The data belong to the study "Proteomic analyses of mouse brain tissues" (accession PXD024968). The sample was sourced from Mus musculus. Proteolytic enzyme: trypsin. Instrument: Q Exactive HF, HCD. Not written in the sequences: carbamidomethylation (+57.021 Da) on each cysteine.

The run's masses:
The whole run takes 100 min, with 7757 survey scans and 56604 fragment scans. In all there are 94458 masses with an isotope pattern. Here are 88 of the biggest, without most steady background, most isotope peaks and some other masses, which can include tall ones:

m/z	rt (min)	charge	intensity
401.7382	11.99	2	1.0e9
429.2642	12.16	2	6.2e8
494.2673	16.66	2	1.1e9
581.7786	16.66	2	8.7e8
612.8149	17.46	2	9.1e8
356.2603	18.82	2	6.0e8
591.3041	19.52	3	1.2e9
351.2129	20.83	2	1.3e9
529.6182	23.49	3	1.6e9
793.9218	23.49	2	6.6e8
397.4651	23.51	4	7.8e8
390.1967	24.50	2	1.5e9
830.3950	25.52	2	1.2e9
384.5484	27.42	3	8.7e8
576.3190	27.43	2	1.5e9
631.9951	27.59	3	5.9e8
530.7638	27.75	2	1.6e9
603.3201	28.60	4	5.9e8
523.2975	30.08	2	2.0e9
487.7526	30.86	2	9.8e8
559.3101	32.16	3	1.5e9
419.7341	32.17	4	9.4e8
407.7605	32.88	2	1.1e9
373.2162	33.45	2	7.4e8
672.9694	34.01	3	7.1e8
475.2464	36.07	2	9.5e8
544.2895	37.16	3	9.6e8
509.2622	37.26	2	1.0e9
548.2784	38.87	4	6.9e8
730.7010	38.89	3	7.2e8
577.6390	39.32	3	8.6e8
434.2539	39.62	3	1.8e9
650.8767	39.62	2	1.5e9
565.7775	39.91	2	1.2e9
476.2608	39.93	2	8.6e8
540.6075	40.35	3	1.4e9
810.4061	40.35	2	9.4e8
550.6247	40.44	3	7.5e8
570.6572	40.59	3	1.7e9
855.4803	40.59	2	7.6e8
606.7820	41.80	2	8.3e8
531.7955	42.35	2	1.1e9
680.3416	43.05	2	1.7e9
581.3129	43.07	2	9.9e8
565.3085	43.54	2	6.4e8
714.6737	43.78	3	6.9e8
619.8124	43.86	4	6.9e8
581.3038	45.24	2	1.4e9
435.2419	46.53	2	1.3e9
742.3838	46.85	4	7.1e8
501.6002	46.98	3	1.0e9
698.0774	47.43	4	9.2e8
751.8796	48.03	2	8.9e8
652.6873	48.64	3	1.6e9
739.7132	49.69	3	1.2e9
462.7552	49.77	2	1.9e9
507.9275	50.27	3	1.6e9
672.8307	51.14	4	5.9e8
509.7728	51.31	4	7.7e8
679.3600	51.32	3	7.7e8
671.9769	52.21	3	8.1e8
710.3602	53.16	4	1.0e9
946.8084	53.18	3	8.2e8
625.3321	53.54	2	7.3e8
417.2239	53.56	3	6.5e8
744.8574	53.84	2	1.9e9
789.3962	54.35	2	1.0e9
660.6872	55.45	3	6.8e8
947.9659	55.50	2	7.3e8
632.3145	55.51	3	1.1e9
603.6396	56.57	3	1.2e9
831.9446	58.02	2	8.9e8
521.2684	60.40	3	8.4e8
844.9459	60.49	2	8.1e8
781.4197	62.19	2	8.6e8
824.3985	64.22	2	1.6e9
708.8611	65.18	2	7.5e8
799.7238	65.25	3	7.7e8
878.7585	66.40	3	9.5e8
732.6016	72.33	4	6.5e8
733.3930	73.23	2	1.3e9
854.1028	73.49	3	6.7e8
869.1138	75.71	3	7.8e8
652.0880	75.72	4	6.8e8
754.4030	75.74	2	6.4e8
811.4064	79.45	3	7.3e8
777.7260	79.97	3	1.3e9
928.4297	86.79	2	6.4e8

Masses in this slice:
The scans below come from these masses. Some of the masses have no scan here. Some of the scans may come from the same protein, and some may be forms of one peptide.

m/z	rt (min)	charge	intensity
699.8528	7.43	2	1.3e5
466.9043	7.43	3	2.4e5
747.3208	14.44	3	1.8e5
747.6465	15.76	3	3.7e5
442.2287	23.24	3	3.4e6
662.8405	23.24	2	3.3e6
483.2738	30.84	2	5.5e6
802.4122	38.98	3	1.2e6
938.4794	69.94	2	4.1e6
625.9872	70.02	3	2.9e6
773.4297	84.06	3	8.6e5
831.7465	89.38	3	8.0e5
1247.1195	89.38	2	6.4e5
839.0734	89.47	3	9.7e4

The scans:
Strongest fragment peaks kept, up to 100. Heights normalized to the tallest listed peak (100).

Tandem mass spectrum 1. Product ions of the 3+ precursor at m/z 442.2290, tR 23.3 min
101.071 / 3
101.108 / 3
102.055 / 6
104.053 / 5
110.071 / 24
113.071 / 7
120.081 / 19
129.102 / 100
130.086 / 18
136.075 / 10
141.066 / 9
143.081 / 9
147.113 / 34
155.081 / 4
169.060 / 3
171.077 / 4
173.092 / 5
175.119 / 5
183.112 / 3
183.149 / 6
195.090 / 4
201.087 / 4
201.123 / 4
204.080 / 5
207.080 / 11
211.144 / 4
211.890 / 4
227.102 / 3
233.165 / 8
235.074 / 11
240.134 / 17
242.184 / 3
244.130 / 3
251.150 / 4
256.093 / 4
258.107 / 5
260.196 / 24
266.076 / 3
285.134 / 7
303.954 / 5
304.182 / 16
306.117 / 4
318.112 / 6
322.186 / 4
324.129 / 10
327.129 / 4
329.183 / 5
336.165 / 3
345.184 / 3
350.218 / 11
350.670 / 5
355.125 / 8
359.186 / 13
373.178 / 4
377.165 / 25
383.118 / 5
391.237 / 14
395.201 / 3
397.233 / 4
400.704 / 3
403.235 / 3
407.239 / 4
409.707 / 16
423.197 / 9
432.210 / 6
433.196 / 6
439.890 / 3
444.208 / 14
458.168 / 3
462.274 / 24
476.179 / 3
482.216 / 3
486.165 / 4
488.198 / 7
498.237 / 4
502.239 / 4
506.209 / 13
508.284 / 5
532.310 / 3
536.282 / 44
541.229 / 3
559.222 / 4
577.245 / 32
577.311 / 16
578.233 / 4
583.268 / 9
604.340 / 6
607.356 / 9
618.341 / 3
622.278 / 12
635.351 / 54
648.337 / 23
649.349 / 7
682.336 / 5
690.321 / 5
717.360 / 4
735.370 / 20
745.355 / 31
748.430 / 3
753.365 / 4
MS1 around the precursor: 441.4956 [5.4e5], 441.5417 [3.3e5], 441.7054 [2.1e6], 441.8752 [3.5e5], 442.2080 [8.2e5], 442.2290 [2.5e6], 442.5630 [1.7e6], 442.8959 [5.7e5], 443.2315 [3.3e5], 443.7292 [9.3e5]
Likeliest peptide: VLHGEVIAEKDD, probability 99%
Protein: Very-long-chain (3R)-3-hydroxyacyl-CoA dehydratase 1 (Hacd1, Q9QY80)
Fragment matches:
mz,ion
635.351,b6
536.282,b5
577.245,y5
377.165,y3
110.071,imm. H
444.208,internal AEKD
506.209,y4
350.218,b3
324.129,internal HGE
607.356,a6
423.197,internal HGEV
488.198,y4-H2O
102.055,imm. E
690.321,y6
329.183,internal AEK
508.284,a5
306.117,internal HGE-H2O
407.239,b4
395.201,y7^2+
101.108,imm. K
748.430,b7
Likely co-fragmented peptide: M[Oxidation]SADAMLK (2+), giving y1 147.113, b2 235.074, y2 260.196, y3 391.237, y4 462.274, y6 648.337, y7 735.370

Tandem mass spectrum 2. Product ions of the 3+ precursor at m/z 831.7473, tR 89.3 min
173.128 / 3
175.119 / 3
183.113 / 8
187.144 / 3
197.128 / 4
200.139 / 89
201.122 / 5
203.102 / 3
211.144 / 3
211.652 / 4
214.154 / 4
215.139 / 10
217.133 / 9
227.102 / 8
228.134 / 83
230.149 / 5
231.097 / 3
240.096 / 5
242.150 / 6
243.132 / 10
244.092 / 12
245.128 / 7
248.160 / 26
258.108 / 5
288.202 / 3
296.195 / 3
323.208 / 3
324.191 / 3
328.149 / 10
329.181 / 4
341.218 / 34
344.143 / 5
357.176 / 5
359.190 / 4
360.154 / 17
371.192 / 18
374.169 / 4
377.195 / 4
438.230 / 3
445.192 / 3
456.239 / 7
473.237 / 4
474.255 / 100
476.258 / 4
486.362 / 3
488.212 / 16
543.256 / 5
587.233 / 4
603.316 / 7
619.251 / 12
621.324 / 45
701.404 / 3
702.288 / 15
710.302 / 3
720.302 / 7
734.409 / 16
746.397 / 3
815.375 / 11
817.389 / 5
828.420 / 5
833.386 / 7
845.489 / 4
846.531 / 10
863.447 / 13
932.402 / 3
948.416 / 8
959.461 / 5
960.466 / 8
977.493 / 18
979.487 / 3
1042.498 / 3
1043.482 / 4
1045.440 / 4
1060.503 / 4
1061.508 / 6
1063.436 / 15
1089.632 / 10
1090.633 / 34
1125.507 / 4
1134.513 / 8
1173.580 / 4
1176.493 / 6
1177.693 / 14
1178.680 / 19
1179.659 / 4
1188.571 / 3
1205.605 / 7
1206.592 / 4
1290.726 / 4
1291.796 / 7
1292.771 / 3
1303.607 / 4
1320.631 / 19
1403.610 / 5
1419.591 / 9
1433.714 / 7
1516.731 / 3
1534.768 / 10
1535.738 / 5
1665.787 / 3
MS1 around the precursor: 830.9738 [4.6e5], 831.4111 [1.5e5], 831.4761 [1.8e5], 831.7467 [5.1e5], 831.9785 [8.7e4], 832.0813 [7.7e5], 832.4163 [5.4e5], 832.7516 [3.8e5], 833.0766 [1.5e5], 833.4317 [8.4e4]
Likeliest peptide: NIIPFDQMTIDDLNEIFPETK, probability 99%
Protein: ATP synthase peripheral stalk subunit d, mitochondrial (Atp5pd, Q9DCX2)
Fragment matches:
mz,ion
474.255,y4
200.139,a2
228.134,b2
621.324,y5
341.218,b3
248.160,y2
1320.631,y11
977.493,y8
360.154,internal PFD
734.409,y6
488.212,internal PFDQ
863.447,y7
619.251,internal PFDQM
244.092,internal DQ
243.132,internal EI
1534.768,y13
215.139,internal TI
328.149,internal PET
217.133,internal PF-CO
227.102,internal PE
960.466,y8-NH3
245.128,internal PF
720.302,internal PFDQMT
456.239,y4-H2O
1205.605,y10
1433.714,y12
828.420,b7
357.176,internal LNE
230.149,y2-H2O
344.143,internal IDD
959.461,b8
359.190,y3-H2O
1060.503,b9
197.128,internal TI-H2O
1043.482,b9-NH3
1303.607,y11-NH3
374.169,internal FPE
473.237,internal IPFD
187.144,internal TI-CO
445.192,internal TIDD
203.102,internal ET-CO
1188.571,y10-NH3
1042.498,b9-H2O
1516.731,b13
323.208,b3-H2O
1665.787,y14
231.097,internal ET
211.144,internal IP
324.191,b3-NH3

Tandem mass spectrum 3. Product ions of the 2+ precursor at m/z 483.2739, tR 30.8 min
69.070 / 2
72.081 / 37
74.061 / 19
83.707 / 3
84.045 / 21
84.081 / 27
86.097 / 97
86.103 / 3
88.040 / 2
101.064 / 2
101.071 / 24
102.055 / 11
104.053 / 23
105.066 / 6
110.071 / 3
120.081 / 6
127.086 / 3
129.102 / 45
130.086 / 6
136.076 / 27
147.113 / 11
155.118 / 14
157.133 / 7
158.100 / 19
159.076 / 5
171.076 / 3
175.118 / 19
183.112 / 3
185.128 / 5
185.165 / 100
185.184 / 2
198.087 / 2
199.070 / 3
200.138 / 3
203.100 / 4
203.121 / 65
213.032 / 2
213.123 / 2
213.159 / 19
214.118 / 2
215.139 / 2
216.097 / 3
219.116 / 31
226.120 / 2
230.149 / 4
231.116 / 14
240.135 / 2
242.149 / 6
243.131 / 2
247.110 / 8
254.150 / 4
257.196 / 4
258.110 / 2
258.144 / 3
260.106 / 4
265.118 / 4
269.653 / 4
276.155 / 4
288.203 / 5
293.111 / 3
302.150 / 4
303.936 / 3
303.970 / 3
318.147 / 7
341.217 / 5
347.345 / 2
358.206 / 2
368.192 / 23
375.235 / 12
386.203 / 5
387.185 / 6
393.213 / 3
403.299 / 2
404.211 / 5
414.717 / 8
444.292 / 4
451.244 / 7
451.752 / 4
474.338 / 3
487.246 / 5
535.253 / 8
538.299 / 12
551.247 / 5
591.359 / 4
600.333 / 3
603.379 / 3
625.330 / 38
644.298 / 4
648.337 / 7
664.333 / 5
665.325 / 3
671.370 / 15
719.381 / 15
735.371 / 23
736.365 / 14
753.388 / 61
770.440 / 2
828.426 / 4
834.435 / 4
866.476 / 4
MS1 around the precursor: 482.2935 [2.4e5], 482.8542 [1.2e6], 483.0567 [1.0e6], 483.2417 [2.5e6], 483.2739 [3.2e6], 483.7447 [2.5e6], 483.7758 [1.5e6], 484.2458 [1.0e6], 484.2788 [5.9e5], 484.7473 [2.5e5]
Likeliest peptide: VIQSYSIR, probability 99%
Protein: Alpha-actinin-2 (Actn2, Q9JI91)
Fragment matches:
mz,ion
185.165,a2
86.097,imm. L/I
753.388,y6
625.330,y5
72.081,imm. V
136.076,imm. Y
101.071,imm. Q
368.192,y6-H2O^2+
735.371,y6-H2O
84.045,imm. Q-NH3
213.159,b2
175.118,y1
736.365,y6-NH3
375.235,y3
538.299,y4
242.149,internal IQ
288.203,y2
341.217,b3
269.653,y4^2+
866.476,y7
216.097,internal QS
198.087,internal QS-H2O
358.206,y3-NH3
Likely co-fragmented peptide: MVALM[Oxidation]QEK (2+), giving y1 147.113, b2 231.116, y2 276.155, b3 302.150, y3 404.211, y4 551.247, y5 664.333, y7 834.435

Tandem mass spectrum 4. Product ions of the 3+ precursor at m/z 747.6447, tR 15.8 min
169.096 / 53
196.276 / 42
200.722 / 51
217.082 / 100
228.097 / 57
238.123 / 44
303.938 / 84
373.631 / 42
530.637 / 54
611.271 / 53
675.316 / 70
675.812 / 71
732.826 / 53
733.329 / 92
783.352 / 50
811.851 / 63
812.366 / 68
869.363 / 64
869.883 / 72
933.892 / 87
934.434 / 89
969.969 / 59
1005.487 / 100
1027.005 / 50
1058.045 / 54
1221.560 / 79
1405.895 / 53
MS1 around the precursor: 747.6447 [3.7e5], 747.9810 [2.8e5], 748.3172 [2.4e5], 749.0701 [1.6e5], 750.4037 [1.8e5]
Likeliest peptide: ASSEEDGTN[Deamidated]GASEASDEKEAAGK, probability 90%
Protein: Very-long-chain (3R)-3-hydroxyacyl-CoA dehydratase 1 (Hacd1, Q9QY80)
Fragment matches:
mz,ion
1005.487,y10
217.082,internal SE
733.329,y15^2+ isotope
934.434,y9
933.892,y19^2+
1221.560,y12
675.812,y14^2+ isotope
675.316,y14^2+
869.363,y18^2+
811.851,y17^2+
228.097,b3-H2O
732.826,y15^2+
783.352,y16^2+

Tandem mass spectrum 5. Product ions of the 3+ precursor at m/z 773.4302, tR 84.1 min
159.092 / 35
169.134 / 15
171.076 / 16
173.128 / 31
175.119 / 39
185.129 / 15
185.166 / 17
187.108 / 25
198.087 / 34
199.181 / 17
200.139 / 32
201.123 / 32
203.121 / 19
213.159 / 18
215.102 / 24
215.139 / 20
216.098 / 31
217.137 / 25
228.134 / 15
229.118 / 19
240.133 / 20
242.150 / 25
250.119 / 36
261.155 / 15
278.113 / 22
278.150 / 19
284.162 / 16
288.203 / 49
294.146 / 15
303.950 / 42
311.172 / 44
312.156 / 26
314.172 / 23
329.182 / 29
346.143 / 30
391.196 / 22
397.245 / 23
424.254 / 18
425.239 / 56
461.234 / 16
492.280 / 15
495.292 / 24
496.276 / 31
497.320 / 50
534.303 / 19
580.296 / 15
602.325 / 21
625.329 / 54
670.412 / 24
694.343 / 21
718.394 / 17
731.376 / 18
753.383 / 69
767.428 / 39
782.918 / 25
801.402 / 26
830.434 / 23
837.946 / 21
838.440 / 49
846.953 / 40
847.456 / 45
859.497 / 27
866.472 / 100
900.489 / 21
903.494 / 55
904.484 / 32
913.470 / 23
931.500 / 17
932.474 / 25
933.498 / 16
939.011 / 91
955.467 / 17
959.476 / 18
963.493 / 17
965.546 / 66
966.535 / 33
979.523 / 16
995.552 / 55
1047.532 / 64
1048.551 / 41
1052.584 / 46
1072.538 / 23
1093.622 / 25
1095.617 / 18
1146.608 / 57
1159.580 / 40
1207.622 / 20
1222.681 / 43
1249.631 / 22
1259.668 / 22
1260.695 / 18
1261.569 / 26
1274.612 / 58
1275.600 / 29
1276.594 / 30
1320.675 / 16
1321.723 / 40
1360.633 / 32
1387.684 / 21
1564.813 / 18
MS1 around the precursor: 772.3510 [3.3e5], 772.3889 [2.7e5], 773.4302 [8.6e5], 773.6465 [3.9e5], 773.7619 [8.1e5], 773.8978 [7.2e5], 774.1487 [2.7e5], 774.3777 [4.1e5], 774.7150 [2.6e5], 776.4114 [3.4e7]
Compared with scan 3, the neutral mass is about 1352.74 Da heavier. The peaks in common include scan 3's y1, y2, y5, y6 and y7.
Likeliest peptide: QSILAIQNEVEKVIQSYSIR, probability 99%
Protein: Alpha-actinin-2 (Actn2, Q9JI91)
Fragment matches:
mz,ion
866.472,y7
939.011,y16^2+
753.383,y6
965.546,y8
425.239,b4-NH3
903.494,y15^2+
995.552,y17^2+
625.329,y5
838.440,y14-NH3^2+
288.203,y2
847.456,y14^2+ isotope
311.172,b3-H2O
1222.681,y10
846.953,y14^2+
767.428,parent-H2O^3+
175.119,y1
198.087,b2-H2O
201.123,internal SI
173.128,internal SI-CO
496.276,b5-NH3
216.098,b2
329.182,b3
312.156,b3-NH3
1093.622,y9
782.918,y13^2+
242.150,internal IQ
495.292,b5-H2O
837.946,y14-H2O^2+
1207.622,b11-H2O
229.118,internal EV
1095.617,y19^2+
424.254,b4-H2O
213.159,internal VI
1564.813,y13
185.166,internal VI-CO
718.394,b13-NH3^2+
979.523,b9-H2O
185.129,internal LA

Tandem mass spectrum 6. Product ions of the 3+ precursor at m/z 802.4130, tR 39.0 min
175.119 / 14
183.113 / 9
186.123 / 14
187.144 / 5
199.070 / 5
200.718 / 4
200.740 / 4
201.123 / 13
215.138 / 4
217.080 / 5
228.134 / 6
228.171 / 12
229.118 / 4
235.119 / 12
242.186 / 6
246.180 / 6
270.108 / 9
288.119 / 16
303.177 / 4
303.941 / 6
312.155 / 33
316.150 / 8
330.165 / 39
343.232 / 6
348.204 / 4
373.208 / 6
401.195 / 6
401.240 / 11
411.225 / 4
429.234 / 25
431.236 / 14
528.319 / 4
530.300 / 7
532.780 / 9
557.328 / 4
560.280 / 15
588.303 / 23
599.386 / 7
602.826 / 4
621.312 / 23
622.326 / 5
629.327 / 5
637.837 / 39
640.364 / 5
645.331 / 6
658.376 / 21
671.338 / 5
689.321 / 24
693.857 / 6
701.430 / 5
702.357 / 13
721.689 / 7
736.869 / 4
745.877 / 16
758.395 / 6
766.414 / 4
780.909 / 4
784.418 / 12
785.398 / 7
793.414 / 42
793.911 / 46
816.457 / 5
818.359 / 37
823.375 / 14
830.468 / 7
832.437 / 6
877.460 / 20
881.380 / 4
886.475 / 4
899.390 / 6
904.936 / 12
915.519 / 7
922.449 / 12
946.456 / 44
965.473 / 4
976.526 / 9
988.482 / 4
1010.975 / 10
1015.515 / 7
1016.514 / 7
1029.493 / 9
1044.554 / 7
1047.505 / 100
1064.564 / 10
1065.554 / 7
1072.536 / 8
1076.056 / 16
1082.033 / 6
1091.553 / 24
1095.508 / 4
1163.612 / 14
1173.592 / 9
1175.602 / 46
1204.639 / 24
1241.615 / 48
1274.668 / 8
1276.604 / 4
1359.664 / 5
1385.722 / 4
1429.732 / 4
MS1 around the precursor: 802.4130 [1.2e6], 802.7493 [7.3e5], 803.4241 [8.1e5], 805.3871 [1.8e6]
Likeliest peptide: IKPHLMSQEVPEDWDKQPVK picked at isotope +1, probability 35%
Protein: Protein disulfide-isomerase (P4hb, P09103), if the peptide is right
Fragment matches:
mz,ion
1241.615,y10
621.312,y10^2+
1163.612,b10
228.171,y2-H2O
1064.564,b9
532.780,b9^2+
721.689,y18^3+
1016.514,y8 isotope
599.386,y5
1015.515,y8
1082.033,y18^2+
343.232,y3
242.186,b2
246.180,y2
622.326,b11-NH3^2+

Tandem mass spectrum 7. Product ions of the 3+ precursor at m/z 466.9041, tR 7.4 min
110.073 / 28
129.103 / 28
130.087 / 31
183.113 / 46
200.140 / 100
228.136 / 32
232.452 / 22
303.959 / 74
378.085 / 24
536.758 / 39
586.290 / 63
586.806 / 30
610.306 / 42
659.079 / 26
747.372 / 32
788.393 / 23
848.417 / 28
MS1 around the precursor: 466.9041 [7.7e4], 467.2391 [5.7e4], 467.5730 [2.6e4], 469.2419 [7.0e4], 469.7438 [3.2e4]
Likeliest peptide: NLVSHTHSSTSTK, probability 90%
Protein: Perilipin-4 (Plin4, O88492)
Fragment matches:
mz,ion
200.140,a2
586.290,y11^2+
610.306,y6
536.758,y10^2+
228.136,b2
747.372,y7
130.087,y1-NH3
110.073,imm. H
848.417,y8
129.103,y1-H2O

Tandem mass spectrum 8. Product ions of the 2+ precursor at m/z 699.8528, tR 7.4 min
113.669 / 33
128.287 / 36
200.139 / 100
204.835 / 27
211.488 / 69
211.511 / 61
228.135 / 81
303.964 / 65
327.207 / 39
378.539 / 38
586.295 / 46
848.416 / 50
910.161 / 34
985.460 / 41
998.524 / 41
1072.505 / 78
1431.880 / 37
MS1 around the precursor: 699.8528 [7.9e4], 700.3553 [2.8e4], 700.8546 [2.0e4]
Same neutral mass as scan 7, in a different charge state and at about the same time. Shared peaks include scan 7's b2, y8 and y11^2+.
Likeliest peptide: NLVSHTHSSTSTK, probability 90%
Protein: Perilipin-4 (Plin4, O88492)
Fragment matches:
mz,ion
200.139,a2
228.135,b2
1072.505,y10
848.416,y8
586.295,y11^2+
985.460,y9
327.207,b3

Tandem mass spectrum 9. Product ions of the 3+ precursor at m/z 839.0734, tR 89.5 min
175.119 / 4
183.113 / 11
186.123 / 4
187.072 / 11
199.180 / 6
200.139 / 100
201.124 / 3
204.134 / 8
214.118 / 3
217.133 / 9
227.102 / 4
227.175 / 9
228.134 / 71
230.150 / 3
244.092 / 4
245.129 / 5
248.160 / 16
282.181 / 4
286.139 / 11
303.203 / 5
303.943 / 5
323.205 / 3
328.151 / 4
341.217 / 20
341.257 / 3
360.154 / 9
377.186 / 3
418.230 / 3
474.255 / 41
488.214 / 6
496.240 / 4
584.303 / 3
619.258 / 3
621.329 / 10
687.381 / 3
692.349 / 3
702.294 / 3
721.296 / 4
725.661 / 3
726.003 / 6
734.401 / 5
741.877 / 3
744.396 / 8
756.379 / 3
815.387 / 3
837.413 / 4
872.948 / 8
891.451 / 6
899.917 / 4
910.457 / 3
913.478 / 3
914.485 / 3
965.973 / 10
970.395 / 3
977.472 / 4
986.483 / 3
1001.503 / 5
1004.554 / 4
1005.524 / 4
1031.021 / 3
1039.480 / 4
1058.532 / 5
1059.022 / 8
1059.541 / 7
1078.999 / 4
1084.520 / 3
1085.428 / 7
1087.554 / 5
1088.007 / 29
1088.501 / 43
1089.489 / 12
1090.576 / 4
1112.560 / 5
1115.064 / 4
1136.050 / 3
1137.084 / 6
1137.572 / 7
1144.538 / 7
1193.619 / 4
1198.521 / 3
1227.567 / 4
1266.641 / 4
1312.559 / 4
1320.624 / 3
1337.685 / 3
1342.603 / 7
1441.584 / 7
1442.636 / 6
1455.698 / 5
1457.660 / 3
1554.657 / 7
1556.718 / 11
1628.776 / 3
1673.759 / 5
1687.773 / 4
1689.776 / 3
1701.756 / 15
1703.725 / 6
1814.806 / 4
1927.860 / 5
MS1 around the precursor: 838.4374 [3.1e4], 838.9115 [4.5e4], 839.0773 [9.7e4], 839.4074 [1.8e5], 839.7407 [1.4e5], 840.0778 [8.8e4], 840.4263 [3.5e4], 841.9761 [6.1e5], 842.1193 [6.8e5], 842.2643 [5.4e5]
Relative to scan 2, this peptide measures about 21.98 Da heavier. Shared peaks include that scan's b2, b3, y2, y4, y5 and y6. Moved by the same mass: scan 2's y10 to 1227.567, y11 to 1342.603, y12 to 1455.698, y13 to 1556.718, y14 to 1687.773.
Likeliest peptide: NIIPFDQMTIDDLNEIFPETK, carrying a sodium ion in place of a proton (+21.982 Da) at an undetermined site, probability 90%
Protein: ATP synthase peripheral stalk subunit d, mitochondrial (Atp5pd, Q9DCX2)
Fragment matches:
mz,ion
200.139,a2
228.134,b2
1088.501,y18^2+ isotope
474.255,y4
1088.007,y18^2+
341.217,b3
248.160,y2
1556.718,y13
621.329,y5
227.175,internal II
217.133,internal PF-CO
360.154,internal PFD
1144.538,y19^2+
1342.603,y11
199.180,internal II-CO
488.214,internal PFDQ
1455.698,y12
734.401,y6
245.129,internal PF
227.102,internal PE
328.151,internal PET
1090.576,y9
244.092,internal DQ
899.917,y15-NH3^2+
1039.480,y17^2+
1227.567,y10
1078.999,y18-H2O^2+
1687.773,y14
619.258,internal PFDQM
1136.050,y19-NH3^2+
230.150,y2-H2O
323.205,b3-H2O

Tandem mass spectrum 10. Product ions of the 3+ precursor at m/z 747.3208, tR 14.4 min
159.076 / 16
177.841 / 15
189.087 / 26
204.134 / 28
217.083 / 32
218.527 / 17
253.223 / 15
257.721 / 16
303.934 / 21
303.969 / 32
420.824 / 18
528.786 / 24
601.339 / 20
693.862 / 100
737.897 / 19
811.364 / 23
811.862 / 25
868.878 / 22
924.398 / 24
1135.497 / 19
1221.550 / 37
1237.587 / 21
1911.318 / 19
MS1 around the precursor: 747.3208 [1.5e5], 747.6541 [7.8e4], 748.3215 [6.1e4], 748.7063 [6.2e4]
Relative to scan 4, this peptide measures about 0.97 Da lighter. Recurring here: that scan's y12. Moved by the same mass, divided by the ion's charge: scan 4's y17^2+ to 811.364, y18^2+ to 868.878.
Likeliest peptide: ASSEEDGTNGASEASDEKEAAGK, probability 60%
Protein: Very-long-chain (3R)-3-hydroxyacyl-CoA dehydratase 1 (Hacd1, Q9QY80), if the peptide is right
Fragment matches:
mz,ion
1221.550,y12
204.134,y2
811.862,y17^2+ isotope
924.398,y19-H2O^2+
811.364,y17^2+
868.878,y18^2+
159.076,b2

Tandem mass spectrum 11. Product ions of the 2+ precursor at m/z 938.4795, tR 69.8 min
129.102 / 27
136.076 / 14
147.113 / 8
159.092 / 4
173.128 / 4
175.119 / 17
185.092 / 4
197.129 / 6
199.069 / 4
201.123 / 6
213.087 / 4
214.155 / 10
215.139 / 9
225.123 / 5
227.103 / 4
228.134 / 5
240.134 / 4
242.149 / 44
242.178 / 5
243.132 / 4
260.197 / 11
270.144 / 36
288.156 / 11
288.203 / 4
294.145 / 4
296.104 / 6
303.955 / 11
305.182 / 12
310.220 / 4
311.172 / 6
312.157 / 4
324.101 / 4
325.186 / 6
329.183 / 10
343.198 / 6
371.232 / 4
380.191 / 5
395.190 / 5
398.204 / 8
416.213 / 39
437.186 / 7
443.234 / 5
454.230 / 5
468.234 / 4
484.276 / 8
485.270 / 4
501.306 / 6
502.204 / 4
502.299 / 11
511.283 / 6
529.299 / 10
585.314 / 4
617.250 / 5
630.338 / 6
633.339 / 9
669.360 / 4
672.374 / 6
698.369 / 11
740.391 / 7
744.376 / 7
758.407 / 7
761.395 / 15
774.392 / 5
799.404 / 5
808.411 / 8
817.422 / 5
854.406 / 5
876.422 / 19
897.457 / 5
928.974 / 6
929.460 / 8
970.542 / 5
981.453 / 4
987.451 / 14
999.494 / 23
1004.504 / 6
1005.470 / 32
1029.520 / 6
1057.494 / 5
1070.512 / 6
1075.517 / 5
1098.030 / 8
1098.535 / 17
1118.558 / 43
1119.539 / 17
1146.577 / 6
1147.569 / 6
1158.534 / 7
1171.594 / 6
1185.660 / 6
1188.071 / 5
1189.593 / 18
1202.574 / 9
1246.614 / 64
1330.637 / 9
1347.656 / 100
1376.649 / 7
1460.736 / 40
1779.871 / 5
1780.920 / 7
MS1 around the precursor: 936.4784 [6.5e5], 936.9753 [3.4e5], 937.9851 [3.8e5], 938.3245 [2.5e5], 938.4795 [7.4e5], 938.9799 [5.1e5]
Likeliest peptide: SSIQITGALEDQMNQLK, probability 99%
Protein: Alpha-actinin-2 (Actn2, Q9JI91)
Fragment matches:
mz,ion
1347.656,y12
1246.614,y11
242.149,internal IQ
1118.558,y9
1460.736,y13
416.213,b4
270.144,b3-H2O
1005.470,y8
129.102,y1-H2O
876.422,y7
1189.593,y10
1098.535,b11-NH3
761.395,y6
987.451,y8-H2O
502.299,y4
288.156,b3
260.197,y2
214.155,internal IQ-CO
529.299,b5
329.183,internal SIQ
1330.637,y12-NH3
215.139,internal IT
633.339,y5
929.460,parent-H2O^2+
147.113,y1
398.204,b4-H2O
744.376,y6-NH3
740.391,b8-H2O
758.407,b8
197.129,internal IT-H2O
311.172,internal SIQ-H2O
511.283,b5-H2O
630.338,b6
325.186,internal QIT-H2O
343.198,internal QIT
201.123,internal SI
501.306,a5
1171.594,y10-H2O
225.123,internal LE-H2O
371.232,y3-NH3
669.360,b7-H2O
243.132,internal LE
485.270,y4-NH3
173.128,internal SI-CO

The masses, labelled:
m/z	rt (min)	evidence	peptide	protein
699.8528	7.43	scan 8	NLVSHTHSSTSTK	Plin4
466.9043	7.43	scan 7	NLVSHTHSSTSTK	Plin4
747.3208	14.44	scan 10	ASSEEDGTNGASEASDEKEAAGK (uncertain)	Hacd1, if the peptide is right
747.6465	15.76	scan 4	ASSEEDGTN[Deamidated]GASEASDEKEAAGK	Hacd1
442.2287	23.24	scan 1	VLHGEVIAEKDD	Hacd1
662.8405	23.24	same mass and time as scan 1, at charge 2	VLHGEVIAEKDD	Hacd1
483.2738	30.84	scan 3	VIQSYSIR	Actn2
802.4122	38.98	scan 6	IKPHLMSQEVPEDWDKQPVK picked at isotope +1 (only a guess)	P4hb, if the peptide is right
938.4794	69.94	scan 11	SSIQITGALEDQMNQLK	Actn2
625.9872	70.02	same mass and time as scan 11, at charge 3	SSIQITGALEDQMNQLK	Actn2
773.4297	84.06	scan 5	QSILAIQNEVEKVIQSYSIR	Actn2
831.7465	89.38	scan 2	NIIPFDQMTIDDLNEIFPETK	Atp5pd
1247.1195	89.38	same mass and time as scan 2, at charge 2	NIIPFDQMTIDDLNEIFPETK	Atp5pd
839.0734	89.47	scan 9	NIIPFDQMTIDDLNEIFPETK and a sodium ion in place of a proton (+21.982 Da), position not fixed by the fragments	Atp5pd

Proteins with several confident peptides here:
- Scans 1 and 4: 2 peptides of Very-long-chain (3R)-3-hydroxyacyl-CoA dehydratase 1 (Hacd1, Q9QY80). These scans cover residues 35-57 and 270-281 of its 281 residues. Scan 10 may belong here too.
- Scans 3, 5 and 11: 3 peptides of Alpha-actinin-2 (Actn2, Q9JI91). These scans cover residues 573-592 and 663-679 of its 894 residues.